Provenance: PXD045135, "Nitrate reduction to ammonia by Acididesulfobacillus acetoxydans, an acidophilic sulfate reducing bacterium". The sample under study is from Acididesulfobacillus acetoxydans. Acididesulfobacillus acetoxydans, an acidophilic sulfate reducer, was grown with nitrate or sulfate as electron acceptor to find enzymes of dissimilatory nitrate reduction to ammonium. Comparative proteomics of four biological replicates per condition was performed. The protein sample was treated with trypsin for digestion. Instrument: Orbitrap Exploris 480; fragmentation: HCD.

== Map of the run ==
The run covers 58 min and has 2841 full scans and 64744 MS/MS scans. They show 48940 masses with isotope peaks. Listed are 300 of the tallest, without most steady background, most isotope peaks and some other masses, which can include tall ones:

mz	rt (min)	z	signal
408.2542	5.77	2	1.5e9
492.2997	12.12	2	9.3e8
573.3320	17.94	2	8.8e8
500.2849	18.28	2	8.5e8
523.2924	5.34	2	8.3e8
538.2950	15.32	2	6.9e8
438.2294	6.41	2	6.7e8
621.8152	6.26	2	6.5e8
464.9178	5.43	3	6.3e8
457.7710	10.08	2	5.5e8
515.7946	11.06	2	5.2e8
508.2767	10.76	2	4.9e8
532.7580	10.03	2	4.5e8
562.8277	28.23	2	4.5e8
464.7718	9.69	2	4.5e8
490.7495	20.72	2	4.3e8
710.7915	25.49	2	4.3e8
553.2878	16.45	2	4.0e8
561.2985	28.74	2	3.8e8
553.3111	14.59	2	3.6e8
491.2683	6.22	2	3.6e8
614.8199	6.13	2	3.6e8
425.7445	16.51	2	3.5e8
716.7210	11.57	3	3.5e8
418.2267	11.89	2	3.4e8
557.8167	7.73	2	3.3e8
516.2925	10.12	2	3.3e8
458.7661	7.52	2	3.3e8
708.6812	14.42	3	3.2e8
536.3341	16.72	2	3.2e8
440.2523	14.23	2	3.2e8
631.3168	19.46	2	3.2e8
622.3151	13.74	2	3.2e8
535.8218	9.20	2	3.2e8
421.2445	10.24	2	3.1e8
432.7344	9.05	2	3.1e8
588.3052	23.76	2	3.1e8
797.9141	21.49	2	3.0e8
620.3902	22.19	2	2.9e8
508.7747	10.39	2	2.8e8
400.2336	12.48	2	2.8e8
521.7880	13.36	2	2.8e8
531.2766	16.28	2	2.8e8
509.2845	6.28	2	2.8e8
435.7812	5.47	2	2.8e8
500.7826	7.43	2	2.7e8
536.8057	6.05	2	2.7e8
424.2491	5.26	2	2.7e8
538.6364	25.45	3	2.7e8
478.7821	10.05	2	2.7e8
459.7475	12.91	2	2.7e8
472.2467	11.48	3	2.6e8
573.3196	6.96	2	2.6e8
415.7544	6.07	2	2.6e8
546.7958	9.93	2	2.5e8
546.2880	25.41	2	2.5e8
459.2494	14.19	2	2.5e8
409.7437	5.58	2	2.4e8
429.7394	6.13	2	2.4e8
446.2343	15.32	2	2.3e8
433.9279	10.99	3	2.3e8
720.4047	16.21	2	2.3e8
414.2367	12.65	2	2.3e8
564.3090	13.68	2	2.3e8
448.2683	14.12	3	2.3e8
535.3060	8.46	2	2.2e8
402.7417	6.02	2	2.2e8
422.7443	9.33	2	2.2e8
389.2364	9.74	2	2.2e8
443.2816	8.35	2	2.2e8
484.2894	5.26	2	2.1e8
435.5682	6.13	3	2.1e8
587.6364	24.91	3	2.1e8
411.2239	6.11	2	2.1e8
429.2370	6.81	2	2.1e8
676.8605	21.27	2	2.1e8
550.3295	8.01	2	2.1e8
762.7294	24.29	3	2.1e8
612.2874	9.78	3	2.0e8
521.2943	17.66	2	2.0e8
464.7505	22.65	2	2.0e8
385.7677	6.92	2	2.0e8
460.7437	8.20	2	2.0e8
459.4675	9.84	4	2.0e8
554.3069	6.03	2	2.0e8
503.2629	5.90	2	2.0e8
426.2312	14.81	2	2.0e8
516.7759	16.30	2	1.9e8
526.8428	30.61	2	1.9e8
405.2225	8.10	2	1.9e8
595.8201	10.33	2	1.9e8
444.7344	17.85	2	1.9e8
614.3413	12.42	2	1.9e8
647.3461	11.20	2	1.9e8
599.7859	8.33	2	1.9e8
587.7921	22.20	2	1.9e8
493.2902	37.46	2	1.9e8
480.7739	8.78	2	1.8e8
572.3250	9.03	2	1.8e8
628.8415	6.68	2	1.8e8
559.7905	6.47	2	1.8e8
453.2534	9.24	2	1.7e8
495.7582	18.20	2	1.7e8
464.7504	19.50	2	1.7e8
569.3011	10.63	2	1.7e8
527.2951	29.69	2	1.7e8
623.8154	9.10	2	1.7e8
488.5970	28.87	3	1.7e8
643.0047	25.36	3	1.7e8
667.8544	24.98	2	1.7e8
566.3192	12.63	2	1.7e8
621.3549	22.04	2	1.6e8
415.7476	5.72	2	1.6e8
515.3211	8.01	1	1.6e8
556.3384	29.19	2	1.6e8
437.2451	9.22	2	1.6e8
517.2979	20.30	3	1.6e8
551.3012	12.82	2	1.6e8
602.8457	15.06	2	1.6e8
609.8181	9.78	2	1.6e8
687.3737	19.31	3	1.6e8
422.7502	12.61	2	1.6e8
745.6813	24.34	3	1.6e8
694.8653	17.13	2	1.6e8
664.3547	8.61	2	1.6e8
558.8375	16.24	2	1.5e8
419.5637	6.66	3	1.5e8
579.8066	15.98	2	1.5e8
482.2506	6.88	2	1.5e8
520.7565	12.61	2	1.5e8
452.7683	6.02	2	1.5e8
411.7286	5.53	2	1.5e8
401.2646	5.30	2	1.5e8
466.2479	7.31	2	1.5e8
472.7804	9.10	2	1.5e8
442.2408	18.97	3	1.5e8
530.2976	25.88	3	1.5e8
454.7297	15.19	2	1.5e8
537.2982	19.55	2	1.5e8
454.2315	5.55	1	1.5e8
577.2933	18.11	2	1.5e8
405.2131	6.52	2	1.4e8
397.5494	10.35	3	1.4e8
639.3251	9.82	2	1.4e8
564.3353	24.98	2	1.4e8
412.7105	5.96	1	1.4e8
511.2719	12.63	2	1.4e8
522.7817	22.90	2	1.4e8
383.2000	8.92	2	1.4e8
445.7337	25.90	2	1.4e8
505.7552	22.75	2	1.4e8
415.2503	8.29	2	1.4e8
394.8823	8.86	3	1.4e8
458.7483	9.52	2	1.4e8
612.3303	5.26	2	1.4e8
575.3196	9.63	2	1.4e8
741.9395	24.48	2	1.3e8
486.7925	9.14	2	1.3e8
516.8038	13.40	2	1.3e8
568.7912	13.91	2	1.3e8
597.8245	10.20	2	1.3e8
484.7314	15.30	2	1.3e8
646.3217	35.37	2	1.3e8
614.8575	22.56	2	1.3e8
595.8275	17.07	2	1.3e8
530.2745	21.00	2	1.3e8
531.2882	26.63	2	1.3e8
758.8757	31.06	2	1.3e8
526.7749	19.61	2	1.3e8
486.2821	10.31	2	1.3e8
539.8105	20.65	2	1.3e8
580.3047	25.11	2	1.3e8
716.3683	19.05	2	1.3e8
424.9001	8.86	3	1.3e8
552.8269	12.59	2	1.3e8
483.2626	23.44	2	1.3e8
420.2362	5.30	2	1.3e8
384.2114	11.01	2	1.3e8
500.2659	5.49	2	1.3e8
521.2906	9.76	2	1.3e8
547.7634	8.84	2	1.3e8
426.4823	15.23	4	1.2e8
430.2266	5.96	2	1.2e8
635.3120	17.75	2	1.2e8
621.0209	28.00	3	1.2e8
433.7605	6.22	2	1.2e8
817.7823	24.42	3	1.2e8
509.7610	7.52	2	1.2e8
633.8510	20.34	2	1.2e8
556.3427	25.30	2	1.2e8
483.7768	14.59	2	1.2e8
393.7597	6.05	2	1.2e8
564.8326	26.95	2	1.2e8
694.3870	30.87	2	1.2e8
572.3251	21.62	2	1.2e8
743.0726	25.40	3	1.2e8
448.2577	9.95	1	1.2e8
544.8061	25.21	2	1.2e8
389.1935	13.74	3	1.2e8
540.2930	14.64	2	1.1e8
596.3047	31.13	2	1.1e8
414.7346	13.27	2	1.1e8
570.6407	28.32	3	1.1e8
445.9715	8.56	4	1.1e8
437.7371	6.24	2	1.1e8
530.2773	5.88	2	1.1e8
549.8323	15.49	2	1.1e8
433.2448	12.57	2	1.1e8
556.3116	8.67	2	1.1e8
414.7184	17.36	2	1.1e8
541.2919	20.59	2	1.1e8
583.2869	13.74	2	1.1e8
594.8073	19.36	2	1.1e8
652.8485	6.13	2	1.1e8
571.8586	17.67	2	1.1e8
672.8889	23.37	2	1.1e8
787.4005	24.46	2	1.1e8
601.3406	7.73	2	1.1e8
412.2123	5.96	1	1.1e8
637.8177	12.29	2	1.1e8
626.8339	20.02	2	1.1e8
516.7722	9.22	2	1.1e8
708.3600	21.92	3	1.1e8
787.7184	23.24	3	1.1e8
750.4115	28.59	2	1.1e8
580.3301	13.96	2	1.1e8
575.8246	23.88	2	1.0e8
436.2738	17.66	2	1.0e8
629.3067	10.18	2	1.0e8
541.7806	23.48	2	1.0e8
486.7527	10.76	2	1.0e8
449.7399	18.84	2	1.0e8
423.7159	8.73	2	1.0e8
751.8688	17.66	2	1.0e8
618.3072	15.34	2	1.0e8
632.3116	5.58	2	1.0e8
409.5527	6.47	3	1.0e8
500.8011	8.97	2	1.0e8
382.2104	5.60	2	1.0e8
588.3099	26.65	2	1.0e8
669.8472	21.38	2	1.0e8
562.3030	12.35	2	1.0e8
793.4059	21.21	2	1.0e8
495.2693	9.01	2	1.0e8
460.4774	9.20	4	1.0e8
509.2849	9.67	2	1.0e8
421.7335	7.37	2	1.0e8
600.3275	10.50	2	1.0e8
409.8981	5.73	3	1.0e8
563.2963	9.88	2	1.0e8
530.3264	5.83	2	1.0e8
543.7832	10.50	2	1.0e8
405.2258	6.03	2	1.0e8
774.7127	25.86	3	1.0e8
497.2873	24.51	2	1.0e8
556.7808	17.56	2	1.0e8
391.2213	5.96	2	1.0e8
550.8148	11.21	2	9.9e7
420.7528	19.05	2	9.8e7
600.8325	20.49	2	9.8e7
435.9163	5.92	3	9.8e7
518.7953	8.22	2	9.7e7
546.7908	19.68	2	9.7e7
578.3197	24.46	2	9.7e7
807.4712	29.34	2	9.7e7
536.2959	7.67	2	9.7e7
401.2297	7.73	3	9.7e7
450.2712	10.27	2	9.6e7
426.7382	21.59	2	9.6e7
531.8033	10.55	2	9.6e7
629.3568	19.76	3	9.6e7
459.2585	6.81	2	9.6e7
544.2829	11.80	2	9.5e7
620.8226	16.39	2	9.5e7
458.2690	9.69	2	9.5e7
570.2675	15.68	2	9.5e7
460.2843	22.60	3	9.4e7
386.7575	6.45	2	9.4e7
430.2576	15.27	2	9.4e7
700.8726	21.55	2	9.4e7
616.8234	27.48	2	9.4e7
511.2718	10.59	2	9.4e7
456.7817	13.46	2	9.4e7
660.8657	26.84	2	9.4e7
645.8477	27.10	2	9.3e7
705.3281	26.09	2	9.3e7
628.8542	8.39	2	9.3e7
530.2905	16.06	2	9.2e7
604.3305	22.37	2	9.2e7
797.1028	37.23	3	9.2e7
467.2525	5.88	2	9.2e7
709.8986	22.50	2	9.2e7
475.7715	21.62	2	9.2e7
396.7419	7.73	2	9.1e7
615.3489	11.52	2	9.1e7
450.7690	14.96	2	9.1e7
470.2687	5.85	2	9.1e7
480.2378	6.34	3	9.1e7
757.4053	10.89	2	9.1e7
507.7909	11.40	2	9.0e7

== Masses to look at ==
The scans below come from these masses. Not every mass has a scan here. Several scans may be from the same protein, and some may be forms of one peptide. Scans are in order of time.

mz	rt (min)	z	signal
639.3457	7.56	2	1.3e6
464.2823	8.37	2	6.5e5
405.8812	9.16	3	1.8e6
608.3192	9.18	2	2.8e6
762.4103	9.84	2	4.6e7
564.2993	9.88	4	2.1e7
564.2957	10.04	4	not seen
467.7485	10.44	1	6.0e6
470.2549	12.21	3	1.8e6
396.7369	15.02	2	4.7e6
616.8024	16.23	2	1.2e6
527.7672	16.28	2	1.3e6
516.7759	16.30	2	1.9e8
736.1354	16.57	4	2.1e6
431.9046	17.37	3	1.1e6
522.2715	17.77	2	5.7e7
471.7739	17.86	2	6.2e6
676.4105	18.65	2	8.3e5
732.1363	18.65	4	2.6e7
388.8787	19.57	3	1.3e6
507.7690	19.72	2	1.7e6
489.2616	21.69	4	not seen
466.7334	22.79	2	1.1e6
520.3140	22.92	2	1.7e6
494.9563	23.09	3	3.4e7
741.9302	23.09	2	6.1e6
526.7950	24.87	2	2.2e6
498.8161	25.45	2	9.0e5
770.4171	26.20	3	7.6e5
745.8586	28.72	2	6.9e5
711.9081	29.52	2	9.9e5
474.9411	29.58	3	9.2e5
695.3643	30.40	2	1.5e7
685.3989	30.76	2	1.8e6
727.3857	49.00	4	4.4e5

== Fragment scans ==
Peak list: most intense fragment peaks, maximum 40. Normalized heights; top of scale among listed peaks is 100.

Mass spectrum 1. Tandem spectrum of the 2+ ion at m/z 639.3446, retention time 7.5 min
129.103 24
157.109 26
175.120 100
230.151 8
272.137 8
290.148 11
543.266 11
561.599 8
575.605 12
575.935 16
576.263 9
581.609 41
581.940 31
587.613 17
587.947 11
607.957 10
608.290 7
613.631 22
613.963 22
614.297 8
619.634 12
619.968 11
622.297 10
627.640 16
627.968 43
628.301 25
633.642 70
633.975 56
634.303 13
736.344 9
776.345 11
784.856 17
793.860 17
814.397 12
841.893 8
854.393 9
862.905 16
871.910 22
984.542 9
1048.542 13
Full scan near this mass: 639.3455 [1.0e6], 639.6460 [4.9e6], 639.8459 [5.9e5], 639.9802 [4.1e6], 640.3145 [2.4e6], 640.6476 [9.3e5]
Proposed peptide: TKSGIIM(+15.99)PDTAK
Match probability: 0.60
Source protein: Co-chaperonin GroES (groES, A0A8S0XB40), if the peptide is right
Fragment assignments:
129.103: y1-H2O
1048.542: y10
984.542: y10-CH4SO
230.151: b2

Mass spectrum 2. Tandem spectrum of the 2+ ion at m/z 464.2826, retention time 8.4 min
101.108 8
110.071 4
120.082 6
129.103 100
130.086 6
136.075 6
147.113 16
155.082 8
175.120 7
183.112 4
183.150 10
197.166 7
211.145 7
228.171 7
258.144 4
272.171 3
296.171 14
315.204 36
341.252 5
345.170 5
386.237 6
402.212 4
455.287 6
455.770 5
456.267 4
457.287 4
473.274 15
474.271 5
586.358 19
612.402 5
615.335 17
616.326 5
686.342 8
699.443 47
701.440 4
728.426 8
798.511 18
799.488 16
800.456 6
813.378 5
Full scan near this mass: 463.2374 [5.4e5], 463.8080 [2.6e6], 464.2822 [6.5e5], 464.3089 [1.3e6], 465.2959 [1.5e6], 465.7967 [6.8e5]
Proposed peptide: KALPLEEK
Match probability: 0.80
Source protein: Co-chaperonin GroES (groES, A0A8S0XB40), if the peptide is right
Fragment assignments:
129.103: y1-H2O
615.335: y5
147.113: y1
728.426: y6
101.108: a1
130.086: y1-NH3
455.770: parent-NH3++
183.112: b2-NH3
258.144: y2-H2O

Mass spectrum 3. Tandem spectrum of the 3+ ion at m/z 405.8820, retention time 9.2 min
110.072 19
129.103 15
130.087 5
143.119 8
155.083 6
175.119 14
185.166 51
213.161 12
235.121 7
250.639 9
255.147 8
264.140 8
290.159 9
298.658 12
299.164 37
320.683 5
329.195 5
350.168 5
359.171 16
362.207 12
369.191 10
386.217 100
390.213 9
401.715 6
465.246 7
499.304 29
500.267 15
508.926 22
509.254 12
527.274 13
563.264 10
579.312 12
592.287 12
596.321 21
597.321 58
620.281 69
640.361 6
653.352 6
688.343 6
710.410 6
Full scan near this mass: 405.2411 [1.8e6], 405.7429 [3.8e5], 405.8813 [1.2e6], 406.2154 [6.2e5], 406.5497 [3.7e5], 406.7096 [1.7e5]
Proposed peptide: GPVHDGGPLGGPR
Match probability: 0.99
Source protein: Penicillin binding protein transpeptidase domain (DEACI_2550, A0A8S0X5R9)
Fragment assignments:
386.217: y4
620.281: b7
499.304: y5
110.072: imm(H)
359.171: b8++
175.119: y1
592.287: a7
563.264: b6
369.191: y4-NH3
255.147: y2-NH3
710.410: y8
155.083: b2
350.168: b8-H2O++
329.195: y3

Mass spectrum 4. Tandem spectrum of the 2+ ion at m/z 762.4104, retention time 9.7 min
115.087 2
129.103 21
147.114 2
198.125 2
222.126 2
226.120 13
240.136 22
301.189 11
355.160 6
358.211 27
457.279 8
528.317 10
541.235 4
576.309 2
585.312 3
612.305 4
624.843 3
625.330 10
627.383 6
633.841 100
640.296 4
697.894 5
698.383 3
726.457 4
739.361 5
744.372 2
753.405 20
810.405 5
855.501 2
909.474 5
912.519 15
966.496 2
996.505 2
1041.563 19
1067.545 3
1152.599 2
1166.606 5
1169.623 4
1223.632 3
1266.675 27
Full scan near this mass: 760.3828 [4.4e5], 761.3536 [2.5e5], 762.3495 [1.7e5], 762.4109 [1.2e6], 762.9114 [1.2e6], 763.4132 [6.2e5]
Proposed peptide: EKPQEGEVVAVGPGK
Match probability: 0.99
Source protein: Co-chaperonin GroES (groES, A0A8S0XB40)
Fragment assignments:
633.841: y13++
1266.675: y13
358.211: y4
240.136: b2-H2O
129.103: y1-H2O
753.405: parent-H2O++
1041.563: y11
912.519: y10
226.120: int. PQ
301.189: y3
625.330: y13-NH3++
528.317: y6
457.279: y5
355.160: int. PQE
627.383: y7
1166.606: b11
697.894: y14++
726.457: y8
1169.623: y12
640.296: int. PQEGEV
612.305: b5
585.312: y12++
1223.632: b12
1067.545: b10
996.505: b9
576.309: y12-H2O++
147.114: y1
198.125: int. PQ-CO
855.501: y9
1152.599: y12-NH3

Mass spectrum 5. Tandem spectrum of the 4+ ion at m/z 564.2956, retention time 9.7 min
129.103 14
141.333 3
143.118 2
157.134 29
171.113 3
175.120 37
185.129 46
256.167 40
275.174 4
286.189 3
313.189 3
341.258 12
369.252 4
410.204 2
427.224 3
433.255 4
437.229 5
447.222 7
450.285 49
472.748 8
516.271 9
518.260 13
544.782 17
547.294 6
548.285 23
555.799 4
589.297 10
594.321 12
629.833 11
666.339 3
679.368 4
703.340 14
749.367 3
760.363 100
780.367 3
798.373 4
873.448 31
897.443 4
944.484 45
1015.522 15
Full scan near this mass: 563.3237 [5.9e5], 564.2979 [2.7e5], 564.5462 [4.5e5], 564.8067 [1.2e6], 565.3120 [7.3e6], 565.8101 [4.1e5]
Proposed peptide: EKPQEGEVVAVGPGKMEKGER
Match probability: 0.99
Source protein: Co-chaperonin GroES (groES, A0A8S0XB40)
Fragment assignments:
175.120: y1
548.285: y16+++
544.782: y10++
594.321: y11++
629.833: y12++
589.297: b17+++
516.271: y9++
679.368: y13++
798.373: b7
369.252: int. VVAV
897.443: b8
666.339: y19+++
780.367: b7-H2O
749.367: y6

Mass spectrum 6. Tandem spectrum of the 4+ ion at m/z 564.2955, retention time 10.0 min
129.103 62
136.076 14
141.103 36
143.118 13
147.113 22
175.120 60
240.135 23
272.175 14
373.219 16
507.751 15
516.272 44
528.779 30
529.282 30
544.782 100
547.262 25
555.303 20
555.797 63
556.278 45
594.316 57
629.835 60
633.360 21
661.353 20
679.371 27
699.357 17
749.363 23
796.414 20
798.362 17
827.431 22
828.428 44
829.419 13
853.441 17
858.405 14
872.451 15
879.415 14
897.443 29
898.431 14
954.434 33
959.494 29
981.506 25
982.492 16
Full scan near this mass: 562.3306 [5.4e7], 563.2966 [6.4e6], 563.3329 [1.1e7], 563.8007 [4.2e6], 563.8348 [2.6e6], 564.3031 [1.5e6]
Same precursor as scan 5 and at about the same time. Shared peaks include that scan's b8, y1, y6, y9++, y10++, y11++, y12++ and y13++.
Proposed peptide: EKPQEGEVVAVGPGKMEKGER
Match probability: 0.90
Source protein: Co-chaperonin GroES (groES, A0A8S0XB40)
Fragment assignments:
544.782: y10++
175.120: y1
629.835: y12++
594.316: y11++
516.272: y9++
529.282: y15+++
897.443: b8
679.371: y13++
749.363: y6
240.135: b2-H2O
798.362: b7

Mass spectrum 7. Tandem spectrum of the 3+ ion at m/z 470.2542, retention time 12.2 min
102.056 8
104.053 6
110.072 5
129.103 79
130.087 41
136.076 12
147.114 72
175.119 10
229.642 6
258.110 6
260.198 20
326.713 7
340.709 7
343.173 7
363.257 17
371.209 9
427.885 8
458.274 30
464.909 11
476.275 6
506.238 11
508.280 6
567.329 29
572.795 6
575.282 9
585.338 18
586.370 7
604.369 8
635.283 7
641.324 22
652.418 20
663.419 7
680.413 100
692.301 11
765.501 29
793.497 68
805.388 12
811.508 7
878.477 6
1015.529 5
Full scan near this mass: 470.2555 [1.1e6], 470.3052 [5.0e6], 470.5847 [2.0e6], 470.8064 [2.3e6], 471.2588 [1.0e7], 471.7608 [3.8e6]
Proposed peptide: RGEYEGLKESIK
Match probability: 0.99
Source protein: glutamate formimidoyltransferase (DEACI_0871, A0A8S0W6X4)
Fragment assignments:
129.103: y1-H2O
147.114: y1
130.087: y1-NH3
260.198: y2
805.388: b7
136.076: imm(Y)
506.238: b4
692.301: b6
575.282: b10++
102.056: imm(E)
604.369: y5
635.283: b5
343.173: b3
476.275: y4
Looks chimeric with: KHEHYEKPSVR, charge 3, m/z 470.58; its peaks: y1 175.119, y4 458.274, y5 586.370, y7 878.477, y8 1015.529

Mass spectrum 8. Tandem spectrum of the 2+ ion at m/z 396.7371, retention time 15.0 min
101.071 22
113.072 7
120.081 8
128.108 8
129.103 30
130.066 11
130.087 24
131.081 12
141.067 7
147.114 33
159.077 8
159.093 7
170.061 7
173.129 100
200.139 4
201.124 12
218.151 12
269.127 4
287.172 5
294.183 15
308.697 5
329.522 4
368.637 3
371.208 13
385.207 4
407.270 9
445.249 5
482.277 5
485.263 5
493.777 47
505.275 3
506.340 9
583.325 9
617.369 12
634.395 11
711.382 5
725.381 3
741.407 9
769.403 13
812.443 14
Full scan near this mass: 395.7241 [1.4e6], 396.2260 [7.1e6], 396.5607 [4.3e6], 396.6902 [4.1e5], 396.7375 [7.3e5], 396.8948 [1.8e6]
Proposed peptide: GTQVLFK
Match probability: 0.99
Source protein: 2-hydroxy-3-oxopropionate reductase (DEACI_1128, A0A8S0Y2A9)
Fragment assignments:
147.114: y1
129.103: y1-H2O
130.087: y1-NH3
101.071: imm(Q)
294.183: y2
131.081: a2
617.369: y5-NH3
634.395: y5
506.340: y4
407.270: y3
120.081: imm(F)
159.077: b2
141.067: b2-H2O
269.127: b3-H2O

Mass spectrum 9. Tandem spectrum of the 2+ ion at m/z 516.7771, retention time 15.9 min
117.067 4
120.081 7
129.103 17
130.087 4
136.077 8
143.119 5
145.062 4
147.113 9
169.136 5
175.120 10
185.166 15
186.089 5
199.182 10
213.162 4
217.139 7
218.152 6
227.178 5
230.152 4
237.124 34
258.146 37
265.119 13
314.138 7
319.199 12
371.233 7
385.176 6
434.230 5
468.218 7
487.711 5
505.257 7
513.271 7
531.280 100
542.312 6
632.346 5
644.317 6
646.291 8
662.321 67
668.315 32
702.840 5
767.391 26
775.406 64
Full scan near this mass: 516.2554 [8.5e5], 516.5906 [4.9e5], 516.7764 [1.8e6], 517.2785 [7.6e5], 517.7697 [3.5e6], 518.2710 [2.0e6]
Proposed peptide: SGIIMPDTAK
Match probability: 0.99
Source protein: Co-chaperonin GroES (groES, A0A8S0XB40)
Fragment assignments:
531.280: y5
662.321: y6
775.406: y7
258.146: b3
129.103: y1-H2O
319.199: y3
199.182: int. II-CO
147.113: y1
371.233: b4
314.138: int. PDT
513.271: y5-H2O
385.176: int. PDTA
644.317: y6-H2O
218.152: y2
227.178: int. II
434.230: y4
145.062: b2
130.087: y1-NH3
117.067: a2
230.152: a3

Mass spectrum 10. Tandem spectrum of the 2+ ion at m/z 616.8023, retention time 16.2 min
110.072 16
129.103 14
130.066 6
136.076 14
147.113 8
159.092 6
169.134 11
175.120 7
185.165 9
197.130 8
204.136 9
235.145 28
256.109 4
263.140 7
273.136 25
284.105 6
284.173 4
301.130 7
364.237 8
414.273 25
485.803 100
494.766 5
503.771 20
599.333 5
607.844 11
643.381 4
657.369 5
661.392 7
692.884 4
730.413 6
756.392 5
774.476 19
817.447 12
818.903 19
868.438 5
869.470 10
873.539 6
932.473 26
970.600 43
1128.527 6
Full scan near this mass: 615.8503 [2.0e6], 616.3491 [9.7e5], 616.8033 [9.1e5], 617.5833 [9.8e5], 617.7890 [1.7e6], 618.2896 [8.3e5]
Proposed peptide: NWDSSTQPLGK
Match probability: 0.99
Source protein: Penicillin binding protein transpeptidase domain (DEACI_2550, A0A8S0X5R9)
Fragment assignments:
932.473: y9
273.136: a2
414.273: y4
129.103: y1-H2O
817.447: y8
204.136: y2
147.113: y1
301.130: b2
284.105: b2-NH3
159.092: imm(W)
730.413: y7
643.381: y6

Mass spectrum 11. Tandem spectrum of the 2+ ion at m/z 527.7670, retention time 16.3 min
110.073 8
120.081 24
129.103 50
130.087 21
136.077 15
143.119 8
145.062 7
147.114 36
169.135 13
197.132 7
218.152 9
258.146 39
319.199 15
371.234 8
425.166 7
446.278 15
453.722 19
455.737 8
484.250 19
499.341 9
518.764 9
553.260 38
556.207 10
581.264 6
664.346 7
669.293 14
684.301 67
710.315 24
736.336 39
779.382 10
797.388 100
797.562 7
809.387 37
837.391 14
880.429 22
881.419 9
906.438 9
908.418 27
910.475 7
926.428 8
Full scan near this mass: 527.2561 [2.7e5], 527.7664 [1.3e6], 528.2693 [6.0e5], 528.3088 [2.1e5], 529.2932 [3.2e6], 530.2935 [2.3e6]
Relative to scan 9, this peptide measures about 21.98 Da heavier. The peaks in common include scan 9's b2, b3, b4, y1, y2 and y3. Moved by the same mass: scan 9's y5 to 553.260, y6 to 684.301, y7 to 797.388.
Proposed peptide: SGIIMPDTAK plus a sodium ion in place of a proton (+21.982 Da), site not determined
Match probability: 0.90
Source protein: Co-chaperonin GroES (groES, A0A8S0XB40)
Fragment assignments:
797.388: y7
684.301: y6
129.103: y1-H2O
258.146: b3
736.336: b7
553.260: y5
809.387: a8
147.114: y1
908.418: b9
880.429: a9
130.087: y1-NH3
484.250: y9++
319.199: y3
837.391: b8
779.382: y7-H2O
518.764: parent-H2O++
218.152: y2
371.234: b4
455.737: y8++
145.062: b2
910.475: y8

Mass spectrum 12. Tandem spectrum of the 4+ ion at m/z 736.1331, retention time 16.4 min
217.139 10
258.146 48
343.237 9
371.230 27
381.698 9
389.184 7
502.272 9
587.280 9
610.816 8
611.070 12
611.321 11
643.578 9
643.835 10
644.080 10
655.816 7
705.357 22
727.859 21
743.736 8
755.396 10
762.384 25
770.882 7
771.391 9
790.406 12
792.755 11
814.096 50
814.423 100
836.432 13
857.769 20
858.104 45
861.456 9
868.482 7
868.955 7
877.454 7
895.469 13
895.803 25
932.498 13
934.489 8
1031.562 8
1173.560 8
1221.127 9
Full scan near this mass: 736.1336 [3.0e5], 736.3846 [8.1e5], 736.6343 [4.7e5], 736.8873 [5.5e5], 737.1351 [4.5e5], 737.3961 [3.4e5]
Proposed peptide: SGIIMPDTAKEKPQEGEVVAVGPGKM(+15.99)EK
Match probability: 0.90
Source protein: Co-chaperonin GroES (groES, A0A8S0XB40)
Fragment assignments:
814.423: y23+++ iso1
814.096: y23+++
258.146: b3
858.104: y24+++ iso1
371.230: b4
762.384: y7
895.803: y25+++ iso1
705.357: y6
857.769: y24+++
932.498: y9
895.469: y25+++
861.456: y8
343.237: a4
381.698: y7++
502.272: b5
1031.562: y10

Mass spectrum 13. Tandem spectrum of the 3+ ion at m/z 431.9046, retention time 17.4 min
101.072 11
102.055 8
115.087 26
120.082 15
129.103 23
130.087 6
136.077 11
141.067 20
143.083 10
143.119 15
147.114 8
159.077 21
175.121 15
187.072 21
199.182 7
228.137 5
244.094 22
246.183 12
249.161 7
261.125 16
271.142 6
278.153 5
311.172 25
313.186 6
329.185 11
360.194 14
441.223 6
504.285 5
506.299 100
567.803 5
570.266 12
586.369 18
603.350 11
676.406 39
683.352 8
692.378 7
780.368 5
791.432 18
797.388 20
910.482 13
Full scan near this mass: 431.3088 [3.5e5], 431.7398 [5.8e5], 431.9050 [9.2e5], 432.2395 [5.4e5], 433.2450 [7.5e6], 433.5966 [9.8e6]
Proposed peptide: AAQLINLEEHR
Match probability: 0.99
Source protein: glutamate formimidoyltransferase (DEACI_0871, A0A8S0W6X4)
Fragment assignments:
115.087: a2
175.121: y1
910.482: y7
570.266: y4
101.072: imm(Q)
143.083: b2
683.352: y5
102.055: imm(E)
441.223: y3
271.142: b3
567.803: y9-NH3++
780.368: y6-NH3
Looks chimeric with: ADGIPYVK, charge 2, m/z 431.74; its peaks: y1 147.114, b2 187.072, b3 244.094, y2 246.183, y4 506.299, y6 676.406, y7 791.432

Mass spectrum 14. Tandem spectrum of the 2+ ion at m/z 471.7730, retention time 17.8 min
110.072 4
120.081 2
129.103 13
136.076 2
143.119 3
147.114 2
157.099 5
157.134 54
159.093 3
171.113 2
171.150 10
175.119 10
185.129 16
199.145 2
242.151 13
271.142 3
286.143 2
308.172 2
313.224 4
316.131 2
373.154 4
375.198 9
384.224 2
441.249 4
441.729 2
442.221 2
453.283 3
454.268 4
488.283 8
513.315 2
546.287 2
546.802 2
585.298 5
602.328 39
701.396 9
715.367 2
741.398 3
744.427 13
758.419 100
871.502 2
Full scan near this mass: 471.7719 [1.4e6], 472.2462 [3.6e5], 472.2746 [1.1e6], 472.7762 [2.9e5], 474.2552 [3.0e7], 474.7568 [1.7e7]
Proposed peptide: ALGVNLAER
Match probability: 0.99
Source protein: glutamate formimidoyltransferase (DEACI_0871, A0A8S0W6X4)
Fragment assignments:
758.419: y7
157.134: a2
602.328: y5
185.129: b2
242.151: b3
129.103: int. GV-CO
175.119: y1
701.396: y6
375.198: y3
488.283: y4
157.099: int. GV
585.298: y5-NH3
143.119: int. LG-CO
741.398: y7-NH3
271.142: int. GVN
871.502: y8
171.113: int. LG
384.224: int. LGVN

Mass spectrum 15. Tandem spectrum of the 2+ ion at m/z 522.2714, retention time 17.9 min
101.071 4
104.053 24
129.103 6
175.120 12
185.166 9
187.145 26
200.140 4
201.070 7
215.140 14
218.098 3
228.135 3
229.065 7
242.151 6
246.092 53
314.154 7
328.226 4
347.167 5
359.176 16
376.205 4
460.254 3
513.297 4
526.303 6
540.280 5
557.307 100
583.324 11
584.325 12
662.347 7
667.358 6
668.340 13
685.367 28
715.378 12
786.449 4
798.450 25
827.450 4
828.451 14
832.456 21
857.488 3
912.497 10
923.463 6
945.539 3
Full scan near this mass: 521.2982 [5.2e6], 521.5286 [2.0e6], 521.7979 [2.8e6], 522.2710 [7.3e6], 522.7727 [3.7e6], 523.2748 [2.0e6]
Proposed peptide: MNIQPLGDR
Match probability: 0.99
Source protein: Co-chaperonin GroES (groES, A0A8S0XB40)
Fragment assignments:
557.307: y5
246.092: b2
685.367: y6
798.450: y7
104.053: imm(M)
359.176: b3
668.340: y6-NH3
175.120: y1
912.497: y8
229.065: b2-NH3
242.151: int. IQ
667.358: y6-H2O
540.280: y5-NH3
347.167: y3
101.071: imm(Q)
200.140: int. NI-CO
228.135: int. NI
218.098: a2
460.254: y4
Looks chimeric with: TILMGPPGAGK, charge 2, m/z 521.29; its peaks: b2 215.140, b3 328.226, y6 526.303, y7 583.324, y9 827.450

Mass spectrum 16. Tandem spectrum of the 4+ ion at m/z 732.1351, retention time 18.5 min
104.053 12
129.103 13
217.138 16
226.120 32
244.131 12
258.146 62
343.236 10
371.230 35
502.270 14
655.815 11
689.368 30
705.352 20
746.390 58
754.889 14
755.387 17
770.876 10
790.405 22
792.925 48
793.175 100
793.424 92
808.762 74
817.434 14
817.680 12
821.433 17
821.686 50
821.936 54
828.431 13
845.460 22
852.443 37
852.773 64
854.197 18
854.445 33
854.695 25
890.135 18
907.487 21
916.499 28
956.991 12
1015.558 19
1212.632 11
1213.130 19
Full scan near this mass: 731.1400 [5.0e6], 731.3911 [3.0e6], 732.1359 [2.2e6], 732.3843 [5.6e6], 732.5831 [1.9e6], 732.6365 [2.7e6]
Against scan 12, the neutral mass is about 15.99 Da lighter. Shared peaks include that scan's b3, b4 and b5. Shifted by that mass: scan 12's y6 to 689.368, y7 to 746.390, y8 to 845.460, y9 to 916.499, y10 to 1015.558.
Proposed peptide: SGIIMPDTAKEKPQEGEVVAVGPGKMEK
Match probability: 0.90
Source protein: Co-chaperonin GroES (groES, A0A8S0XB40)
Fragment assignments:
808.762: y23+++
852.773: y24+++ iso1
258.146: b3
746.390: y7
852.443: y24+++
371.230: b4
689.368: y6
916.499: y9
845.460: y8
1213.130: y23++ iso1
1015.558: y10
890.135: y25+++
502.270: b5
828.431: y8-NH3
129.103: y1-H2O
104.053: imm(M)
1212.632: y23++
343.236: a4

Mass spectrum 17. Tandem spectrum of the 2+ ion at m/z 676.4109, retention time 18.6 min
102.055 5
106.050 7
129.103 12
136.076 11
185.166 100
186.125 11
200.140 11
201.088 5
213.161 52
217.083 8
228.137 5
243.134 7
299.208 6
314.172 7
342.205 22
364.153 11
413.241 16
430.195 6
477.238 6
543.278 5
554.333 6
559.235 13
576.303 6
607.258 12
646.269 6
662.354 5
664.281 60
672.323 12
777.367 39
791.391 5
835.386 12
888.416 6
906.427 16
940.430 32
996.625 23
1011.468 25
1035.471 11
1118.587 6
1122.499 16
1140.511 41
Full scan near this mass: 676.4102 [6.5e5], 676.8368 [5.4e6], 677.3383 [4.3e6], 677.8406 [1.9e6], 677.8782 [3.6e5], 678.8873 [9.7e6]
Proposed peptide: NIQPLGDRVVIK
Match probability: 0.60
Source protein: Co-chaperonin GroES (groES, A0A8S0XB40), if the peptide is right
Fragment assignments:
996.625: y9
129.103: y1-H2O
200.140: a2
554.333: y10-NH3++
228.137: b2
Looks chimeric with: VIEAYLGKEDES, charge 2, m/z 676.84; its peaks: y1 106.050, b2 213.161, b3 342.205, b4 413.241, b5 576.303, y5 607.258, y6 664.281, y7 777.367, y8 940.430, y9 1011.468, y10 1140.511

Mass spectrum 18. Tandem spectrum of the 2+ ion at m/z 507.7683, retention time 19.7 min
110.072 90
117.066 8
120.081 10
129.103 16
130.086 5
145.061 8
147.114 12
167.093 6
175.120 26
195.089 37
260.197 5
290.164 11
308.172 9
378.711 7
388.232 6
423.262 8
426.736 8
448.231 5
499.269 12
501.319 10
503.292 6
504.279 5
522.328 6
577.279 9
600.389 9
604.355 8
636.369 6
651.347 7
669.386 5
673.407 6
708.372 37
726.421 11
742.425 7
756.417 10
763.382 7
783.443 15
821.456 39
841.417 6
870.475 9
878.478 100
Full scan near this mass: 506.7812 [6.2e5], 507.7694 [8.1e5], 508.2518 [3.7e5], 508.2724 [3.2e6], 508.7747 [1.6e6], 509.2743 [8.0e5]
Proposed peptide: GSSGGFVYIK
Match probability: 0.99
Source protein: glutamate formimidoyltransferase (DEACI_0871, A0A8S0W6X4)
Fragment assignments:
129.103: y1-H2O
783.443: y7
147.114: y1
726.421: y6
120.081: imm(F)
870.475: y8
145.061: b2
117.066: a2
426.736: y8-H2O++
423.262: y3
522.328: y4
130.086: y1-NH3
260.197: y2

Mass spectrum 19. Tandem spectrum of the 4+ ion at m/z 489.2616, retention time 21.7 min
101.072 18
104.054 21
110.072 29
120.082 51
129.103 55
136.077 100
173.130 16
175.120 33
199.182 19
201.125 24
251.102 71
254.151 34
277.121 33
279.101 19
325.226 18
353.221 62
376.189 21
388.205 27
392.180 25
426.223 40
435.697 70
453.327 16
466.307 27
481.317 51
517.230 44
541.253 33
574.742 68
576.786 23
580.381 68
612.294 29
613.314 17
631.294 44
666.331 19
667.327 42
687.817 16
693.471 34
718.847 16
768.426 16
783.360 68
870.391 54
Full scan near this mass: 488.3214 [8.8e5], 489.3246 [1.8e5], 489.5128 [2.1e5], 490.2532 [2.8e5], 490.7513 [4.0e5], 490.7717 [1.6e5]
Proposed peptide: KVPGVVLLDYSGNADHNR
Match probability: 0.99
Source protein: glutamate formimidoyltransferase (DEACI_0871, A0A8S0W6X4)
Fragment assignments:
136.077: imm(Y)
251.102: int. YS
435.697: y8++
580.381: b6
783.360: y7
574.742: y10++
353.221: int. VPGV
870.391: y8
481.317: b5
631.294: y11++
517.230: y9++
426.223: y3
254.151: int. VPG
693.471: b7
541.253: y4
175.120: y1
110.072: imm(H)
612.294: y5
466.307: int. PGVVL
392.180: y7++
279.101: int. DY
325.226: b3
687.817: y12++

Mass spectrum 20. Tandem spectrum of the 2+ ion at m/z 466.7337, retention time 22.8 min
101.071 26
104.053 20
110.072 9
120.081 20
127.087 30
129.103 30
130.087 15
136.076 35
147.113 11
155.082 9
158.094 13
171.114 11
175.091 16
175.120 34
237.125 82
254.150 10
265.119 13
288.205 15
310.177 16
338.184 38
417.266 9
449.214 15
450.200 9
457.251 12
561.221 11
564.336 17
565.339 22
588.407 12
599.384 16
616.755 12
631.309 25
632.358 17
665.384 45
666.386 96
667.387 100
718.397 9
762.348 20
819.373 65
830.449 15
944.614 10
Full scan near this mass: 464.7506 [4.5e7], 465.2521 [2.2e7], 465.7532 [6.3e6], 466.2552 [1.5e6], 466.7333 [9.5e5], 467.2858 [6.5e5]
Proposed peptide: LGMSSFYK
Match probability: 0.99
Source protein: Penicillin binding protein transpeptidase domain (DEACI_2550, A0A8S0X5R9)
Fragment assignments:
819.373: y7
136.076: imm(Y)
129.103: y1-H2O
631.309: y5
120.081: imm(F)
104.053: imm(M)
762.348: y6
310.177: y2
130.087: y1-NH3
457.251: y3
147.113: y1
171.114: b2

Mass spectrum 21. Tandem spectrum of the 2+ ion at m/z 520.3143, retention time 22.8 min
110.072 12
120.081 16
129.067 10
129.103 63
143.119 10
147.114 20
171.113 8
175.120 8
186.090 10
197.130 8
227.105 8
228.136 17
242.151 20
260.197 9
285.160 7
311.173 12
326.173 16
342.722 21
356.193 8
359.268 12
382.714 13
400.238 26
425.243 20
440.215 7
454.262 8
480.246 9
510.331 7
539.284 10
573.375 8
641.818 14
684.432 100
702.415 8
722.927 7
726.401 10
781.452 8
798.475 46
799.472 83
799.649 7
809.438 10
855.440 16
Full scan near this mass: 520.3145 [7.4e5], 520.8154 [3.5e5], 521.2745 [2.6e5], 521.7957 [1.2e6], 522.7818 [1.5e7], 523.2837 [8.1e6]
Proposed peptide: AGLNPEVVLK
Match probability: 0.99
Source protein: 2-hydroxy-3-oxopropionate reductase (DEACI_1128, A0A8S0Y2A9)
Fragment assignments:
684.432: y6
129.103: y1-H2O
798.475: y7
342.722: y6++
147.114: y1
425.243: int. PEVV
242.151: b3
326.173: int. PEV
359.268: y3
129.067: b2
260.197: y2
356.193: b4
781.452: y7-NH3
440.215: int. NPEV

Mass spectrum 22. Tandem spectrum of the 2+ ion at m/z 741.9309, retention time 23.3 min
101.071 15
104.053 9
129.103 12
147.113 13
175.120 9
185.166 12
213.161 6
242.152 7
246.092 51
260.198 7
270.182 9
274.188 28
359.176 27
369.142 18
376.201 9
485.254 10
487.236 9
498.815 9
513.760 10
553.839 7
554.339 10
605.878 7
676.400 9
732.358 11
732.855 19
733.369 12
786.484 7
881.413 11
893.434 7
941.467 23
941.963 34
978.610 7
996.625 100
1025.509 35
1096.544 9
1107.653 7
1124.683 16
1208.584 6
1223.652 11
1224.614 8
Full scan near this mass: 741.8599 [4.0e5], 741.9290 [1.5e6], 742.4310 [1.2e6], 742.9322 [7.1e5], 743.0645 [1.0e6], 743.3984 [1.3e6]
Compared with scan 15, the neutral mass is about 439.32 Da heavier. Recurring here: that scan's b2 and b3. Shifted by that mass: that scan's y3 to 786.484 (y7 here), y5 to 996.625 (y9 here), y6 to 1124.683 (y10 here).
Proposed peptide: MNIQPLGDRVVIK
Match probability: 0.99
Source protein: Co-chaperonin GroES (groES, A0A8S0XB40)
Fragment assignments:
996.625: y9
246.092: b2
359.176: b3
1124.683: y10
101.071: imm(Q)
147.113: y1
185.166: int. VI-CO
129.103: y1-H2O
1223.652: b11
487.236: b4
104.053: imm(M)
676.400: y12++
498.815: y9++
1107.653: y10-NH3
786.484: y7
553.839: y10-H2O++
978.610: y9-H2O
260.198: y2
242.152: int. IQ
213.161: int. VI

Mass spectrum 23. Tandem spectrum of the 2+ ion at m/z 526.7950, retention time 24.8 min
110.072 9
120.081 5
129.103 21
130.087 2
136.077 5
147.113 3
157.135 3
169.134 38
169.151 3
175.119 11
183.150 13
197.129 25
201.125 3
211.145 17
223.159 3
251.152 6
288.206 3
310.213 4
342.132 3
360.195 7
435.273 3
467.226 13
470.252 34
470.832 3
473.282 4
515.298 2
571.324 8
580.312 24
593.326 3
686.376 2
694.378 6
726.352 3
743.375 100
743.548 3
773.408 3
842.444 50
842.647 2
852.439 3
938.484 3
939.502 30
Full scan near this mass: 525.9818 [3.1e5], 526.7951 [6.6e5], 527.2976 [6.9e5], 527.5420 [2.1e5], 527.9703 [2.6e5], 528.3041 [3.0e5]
Proposed peptide: LPVYLYER
Match probability: 0.99
Source protein: glutamate formimidoyltransferase (DEACI_0871, A0A8S0W6X4)
Fragment assignments:
743.375: y5
842.444: y6
169.134: int. PV-CO
470.252: y7++
939.502: y7
197.129: int. PV
580.312: y4
211.145: b2
183.150: a2
467.226: y3
175.119: y1
360.195: int. PVY
136.077: imm(Y)
473.282: b4
310.213: b3
726.352: y5-NH3

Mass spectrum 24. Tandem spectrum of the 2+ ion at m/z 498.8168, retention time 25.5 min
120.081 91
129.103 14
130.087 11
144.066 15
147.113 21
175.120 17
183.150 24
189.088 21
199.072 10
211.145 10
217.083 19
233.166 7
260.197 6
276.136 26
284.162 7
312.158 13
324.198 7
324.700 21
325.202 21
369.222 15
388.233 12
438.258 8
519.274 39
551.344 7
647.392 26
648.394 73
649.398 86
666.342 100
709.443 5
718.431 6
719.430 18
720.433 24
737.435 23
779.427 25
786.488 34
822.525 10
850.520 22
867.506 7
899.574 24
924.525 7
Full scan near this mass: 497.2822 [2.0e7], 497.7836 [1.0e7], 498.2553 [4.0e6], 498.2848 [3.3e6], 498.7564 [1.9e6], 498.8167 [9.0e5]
Relative to scan 22, the neutral mass is about 486.23 Da lighter. The peaks in common include scan 22's y1, y2 and y7. Shifted by that mass: that scan's b11 to 737.435 (b7 here).
Proposed peptide: PLGDRVVIK
Match probability: 0.95
Source protein: Co-chaperonin GroES (groES, A0A8S0XB40)
Fragment assignments:
786.488: y7
899.574: y8
183.150: a2
737.435: b7
850.520: b8
147.113: y1
719.430: b7-H2O
369.222: b7++
129.103: y1-H2O
130.087: y1-NH3
822.525: a8
211.145: b2
260.197: y2
709.443: a7

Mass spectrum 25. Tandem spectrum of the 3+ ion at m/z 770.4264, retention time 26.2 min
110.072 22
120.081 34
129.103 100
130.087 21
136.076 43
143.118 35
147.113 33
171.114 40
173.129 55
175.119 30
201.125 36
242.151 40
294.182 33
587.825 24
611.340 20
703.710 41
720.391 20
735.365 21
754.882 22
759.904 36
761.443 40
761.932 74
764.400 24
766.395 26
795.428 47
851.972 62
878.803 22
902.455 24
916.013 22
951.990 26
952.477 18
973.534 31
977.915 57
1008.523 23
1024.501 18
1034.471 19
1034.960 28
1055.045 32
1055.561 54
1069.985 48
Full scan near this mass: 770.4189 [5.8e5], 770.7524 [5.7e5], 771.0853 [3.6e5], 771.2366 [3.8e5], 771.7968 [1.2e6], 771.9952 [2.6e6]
Proposed peptide: SLYDKLAAQGANERGTQVLFK
Match probability: 0.90
Source protein: 2-hydroxy-3-oxopropionate reductase (DEACI_1128, A0A8S0Y2A9)
Fragment assignments:
129.103: y1-H2O
851.972: y16++
173.129: a2
795.428: y15++
136.076: imm(Y)
703.710: y19+++
759.904: y14++
201.125: b2
120.081: imm(F)
294.182: y2
147.113: y1
1055.045: y19++
973.534: y18++
951.990: b18++
587.825: y10-NH3++
902.455: b17++
764.400: parent-H2O+++
1008.523: b19++
916.013: y17++
130.087: y1-NH3
720.391: b6

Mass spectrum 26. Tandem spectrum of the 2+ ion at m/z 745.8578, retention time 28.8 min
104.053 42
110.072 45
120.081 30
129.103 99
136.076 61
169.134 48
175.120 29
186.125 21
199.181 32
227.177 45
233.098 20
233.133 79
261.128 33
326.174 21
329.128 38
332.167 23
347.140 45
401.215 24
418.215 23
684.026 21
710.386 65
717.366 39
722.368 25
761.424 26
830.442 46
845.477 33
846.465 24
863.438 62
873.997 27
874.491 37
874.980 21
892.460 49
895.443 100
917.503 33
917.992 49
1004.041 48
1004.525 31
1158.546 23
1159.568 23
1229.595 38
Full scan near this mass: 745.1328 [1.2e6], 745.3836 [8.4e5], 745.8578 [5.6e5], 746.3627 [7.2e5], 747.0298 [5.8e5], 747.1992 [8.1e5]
Proposed peptide: M(+15.99)IAGDFEPGFYVK as its M+1 isotope
Match probability: 0.50
Source protein: 2-hydroxy-3-oxopropionate reductase (DEACI_1128, A0A8S0Y2A9), if the peptide is right
Fragment assignments:
129.103: y1-H2O
233.133: a2
710.386: y6
136.076: imm(Y)
104.053: imm(M)
1229.595: y11
261.128: b2
120.081: imm(F)
332.167: b3
1158.546: y10

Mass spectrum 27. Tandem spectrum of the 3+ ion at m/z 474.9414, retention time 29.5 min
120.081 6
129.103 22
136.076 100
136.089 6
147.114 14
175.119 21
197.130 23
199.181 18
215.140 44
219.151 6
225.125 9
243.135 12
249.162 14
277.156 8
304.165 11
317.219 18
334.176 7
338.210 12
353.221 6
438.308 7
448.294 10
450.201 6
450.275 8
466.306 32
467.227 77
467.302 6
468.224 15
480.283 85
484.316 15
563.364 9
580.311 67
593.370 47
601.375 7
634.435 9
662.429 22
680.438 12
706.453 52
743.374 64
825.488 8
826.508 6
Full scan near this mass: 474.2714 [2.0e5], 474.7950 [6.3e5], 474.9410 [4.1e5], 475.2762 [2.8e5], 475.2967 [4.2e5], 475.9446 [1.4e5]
Compared with scan 23, the neutral mass is about 370.23 Da heavier. Recurring here: scan 23's y1, y3, y4 and y5. Shifted by that mass: scan 23's b3 to 680.438 (b6 here).
Proposed peptide: ELKLPVYLYER
Match probability: 0.99
Source protein: glutamate formimidoyltransferase (DEACI_0871, A0A8S0W6X4)
Fragment assignments:
136.076: imm(Y)
467.227: y3
580.311: y4
743.374: y5
215.140: a2
466.306: b4-H2O
197.130: int. PV
662.429: b6-H2O
175.119: y1
484.316: b4
249.162: int. YL-CO
680.438: b6
243.135: b2
304.165: y2
563.364: b5-H2O
225.125: b2-H2O
825.488: b7-H2O
277.156: int. YL
438.308: int. KLPV
450.201: y3-NH3
353.221: b3-H2O
Looks chimeric with: ELLIYGLK, charge 2, m/z 474.79; its peaks: y1 147.114, y3 317.219, y4 480.283, y5 593.370, y6 706.453

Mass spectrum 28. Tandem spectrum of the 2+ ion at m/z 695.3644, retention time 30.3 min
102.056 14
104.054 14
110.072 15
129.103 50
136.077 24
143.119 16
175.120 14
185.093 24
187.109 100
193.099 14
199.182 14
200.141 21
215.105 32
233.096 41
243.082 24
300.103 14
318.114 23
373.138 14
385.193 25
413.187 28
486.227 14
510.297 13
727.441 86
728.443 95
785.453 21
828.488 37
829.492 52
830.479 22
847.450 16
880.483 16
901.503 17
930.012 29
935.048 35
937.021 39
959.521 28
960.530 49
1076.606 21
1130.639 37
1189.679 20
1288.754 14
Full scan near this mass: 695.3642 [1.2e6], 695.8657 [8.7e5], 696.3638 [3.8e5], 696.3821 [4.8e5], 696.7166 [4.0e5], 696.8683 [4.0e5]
Proposed peptide: EMGLMTPGLELAK
Match probability: 0.90
Source protein: 2-hydroxy-3-oxopropionate reductase (DEACI_1128, A0A8S0Y2A9)
Fragment assignments:
727.441: y7
129.103: y1-H2O
233.096: a2
828.488: y8
413.187: b4-H2O
959.521: y9
243.082: b2-H2O
318.114: b3
200.141: y2-H2O
300.103: b3-H2O
104.054: imm(M)
102.056: a1

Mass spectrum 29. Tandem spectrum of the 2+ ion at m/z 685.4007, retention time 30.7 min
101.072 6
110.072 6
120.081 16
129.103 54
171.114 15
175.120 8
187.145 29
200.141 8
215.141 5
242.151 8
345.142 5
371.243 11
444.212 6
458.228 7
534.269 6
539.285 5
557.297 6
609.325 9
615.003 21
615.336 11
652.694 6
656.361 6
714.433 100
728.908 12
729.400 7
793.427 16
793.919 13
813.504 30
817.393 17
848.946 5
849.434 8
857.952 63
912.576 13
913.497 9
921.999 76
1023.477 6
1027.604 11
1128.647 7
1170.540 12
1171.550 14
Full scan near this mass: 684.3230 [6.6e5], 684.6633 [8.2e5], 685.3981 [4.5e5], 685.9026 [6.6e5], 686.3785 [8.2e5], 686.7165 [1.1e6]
Proposed peptide: LGATDVVPFVPVR
Match probability: 0.99
Source protein: glutamate formimidoyltransferase (DEACI_0871, A0A8S0W6X4)
Fragment assignments:
714.433: y6
813.504: y7
120.081: imm(F)
171.114: b2
912.576: y8
371.243: y3
1027.604: y9
175.120: y1
242.151: b3
1128.647: y10
458.228: b5
656.361: b7
557.297: b6
539.285: b6-H2O
345.142: int. GATD

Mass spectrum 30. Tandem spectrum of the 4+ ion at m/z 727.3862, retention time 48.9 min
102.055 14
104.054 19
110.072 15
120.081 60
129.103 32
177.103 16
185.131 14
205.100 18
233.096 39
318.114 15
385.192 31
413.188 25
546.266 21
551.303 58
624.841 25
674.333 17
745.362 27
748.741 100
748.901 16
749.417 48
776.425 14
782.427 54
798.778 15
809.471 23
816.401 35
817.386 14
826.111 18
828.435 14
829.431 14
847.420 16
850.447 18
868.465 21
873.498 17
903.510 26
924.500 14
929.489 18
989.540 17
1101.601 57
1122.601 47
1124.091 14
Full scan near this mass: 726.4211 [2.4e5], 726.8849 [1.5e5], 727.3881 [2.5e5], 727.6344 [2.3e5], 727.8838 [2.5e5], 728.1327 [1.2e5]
Proposed peptide: EMGLMTPGLELAKSLYDKLAAQGANER
Match probability: 0.90
Source protein: 2-hydroxy-3-oxopropionate reductase (DEACI_1128, A0A8S0Y2A9)
Fragment assignments:
748.741: y21+++
782.427: y22+++
1122.601: y21++
233.096: a2
816.401: y8
745.362: y7
413.188: b4-H2O
546.266: y5
868.465: b25+++
104.054: imm(M)
826.111: y23+++
929.489: y9
674.333: y6
318.114: b3
102.055: a1
185.131: int. LA
924.500: y17++

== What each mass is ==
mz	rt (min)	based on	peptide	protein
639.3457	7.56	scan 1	TKSGIIM(+15.99)PDTAK (uncertain)	groES, if the peptide is right
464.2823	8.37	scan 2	KALPLEEK (uncertain)	groES, if the peptide is right
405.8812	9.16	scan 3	GPVHDGGPLGGPR	Penicillin binding protein transpeptidase domain (A0A8S0X5R9)
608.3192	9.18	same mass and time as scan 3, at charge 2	GPVHDGGPLGGPR	Penicillin binding protein transpeptidase domain (A0A8S0X5R9)
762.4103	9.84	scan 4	EKPQEGEVVAVGPGK	groES
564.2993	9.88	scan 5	EKPQEGEVVAVGPGKMEKGER	groES
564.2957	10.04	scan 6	EKPQEGEVVAVGPGKMEKGER	groES
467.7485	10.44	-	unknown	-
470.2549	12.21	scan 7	RGEYEGLKESIK	glutamate formimidoyltransferase (A0A8S0W6X4)
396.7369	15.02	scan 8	GTQVLFK	2-hydroxy-3-oxopropionate reductase (A0A8S0Y2A9)
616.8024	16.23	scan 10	NWDSSTQPLGK	Penicillin binding protein transpeptidase domain (A0A8S0X5R9)
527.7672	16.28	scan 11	SGIIMPDTAK, carrying a sodium ion in place of a proton (+21.982 Da) at an undetermined site	groES
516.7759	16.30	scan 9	SGIIMPDTAK	groES
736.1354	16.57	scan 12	SGIIMPDTAKEKPQEGEVVAVGPGKM(+15.99)EK	groES
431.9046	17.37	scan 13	AAQLINLEEHR	glutamate formimidoyltransferase (A0A8S0W6X4)
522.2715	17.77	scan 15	MNIQPLGDR	groES
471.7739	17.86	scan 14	ALGVNLAER	glutamate formimidoyltransferase (A0A8S0W6X4)
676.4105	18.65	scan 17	NIQPLGDRVVIK (uncertain)	groES, if the peptide is right
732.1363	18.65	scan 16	SGIIMPDTAKEKPQEGEVVAVGPGKMEK	groES
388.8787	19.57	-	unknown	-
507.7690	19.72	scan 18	GSSGGFVYIK	glutamate formimidoyltransferase (A0A8S0W6X4)
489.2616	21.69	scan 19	KVPGVVLLDYSGNADHNR	glutamate formimidoyltransferase (A0A8S0W6X4)
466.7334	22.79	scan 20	LGMSSFYK	Penicillin binding protein transpeptidase domain (A0A8S0X5R9)
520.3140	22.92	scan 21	AGLNPEVVLK	2-hydroxy-3-oxopropionate reductase (A0A8S0Y2A9)
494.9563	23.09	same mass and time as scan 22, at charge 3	MNIQPLGDRVVIK	groES
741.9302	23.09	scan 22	MNIQPLGDRVVIK	groES
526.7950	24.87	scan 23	LPVYLYER	glutamate formimidoyltransferase (A0A8S0W6X4)
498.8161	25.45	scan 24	PLGDRVVIK	groES
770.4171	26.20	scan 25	SLYDKLAAQGANERGTQVLFK	2-hydroxy-3-oxopropionate reductase (A0A8S0Y2A9)
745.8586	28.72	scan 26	M(+15.99)IAGDFEPGFYVK as its M+1 isotope (uncertain)	2-hydroxy-3-oxopropionate reductase (A0A8S0Y2A9), if the peptide is right
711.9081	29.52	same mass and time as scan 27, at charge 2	ELKLPVYLYER	glutamate formimidoyltransferase (A0A8S0W6X4)
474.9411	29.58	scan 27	ELKLPVYLYER	glutamate formimidoyltransferase (A0A8S0W6X4)
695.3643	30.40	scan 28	EMGLMTPGLELAK	2-hydroxy-3-oxopropionate reductase (A0A8S0Y2A9)
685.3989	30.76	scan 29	LGATDVVPFVPVR	glutamate formimidoyltransferase (A0A8S0W6X4)
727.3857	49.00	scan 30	EMGLMTPGLELAKSLYDKLAAQGANER	2-hydroxy-3-oxopropionate reductase (A0A8S0Y2A9)

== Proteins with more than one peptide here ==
- Scans 3, 10 and 20: 3 peptides of Penicillin binding protein transpeptidase domain (DEACI_2550, A0A8S0X5R9). These scans cover residues 340-350, 372-379 and 550-562 of its 672 residues.
- Scans 4, 5, 6, 9, 11, 12, 15, 16, 22 and 24: 7 peptides of Co-chaperonin GroES (groES, A0A8S0XB40). These scans cover residues 1-13 and 23-53 of its 94 residues. Scans 1, 2 and 17 may belong here too.
- Scans 7, 13, 14, 18, 19, 23, 27 and 29: 8 peptides of glutamate formimidoyltransferase (DEACI_0871, A0A8S0W6X4). These scans cover residues 53-70, 93-103, 109-121, 142-152, 167-178 and 229-247 of its 322 residues.
- Scans 8, 21, 25, 28 and 30: 5 peptides of 2-hydroxy-3-oxopropionate reductase (DEACI_1128, A0A8S0Y2A9). These scans cover residues 201-210 and 256-289 of its 303 residues. Scan 26 may belong here too.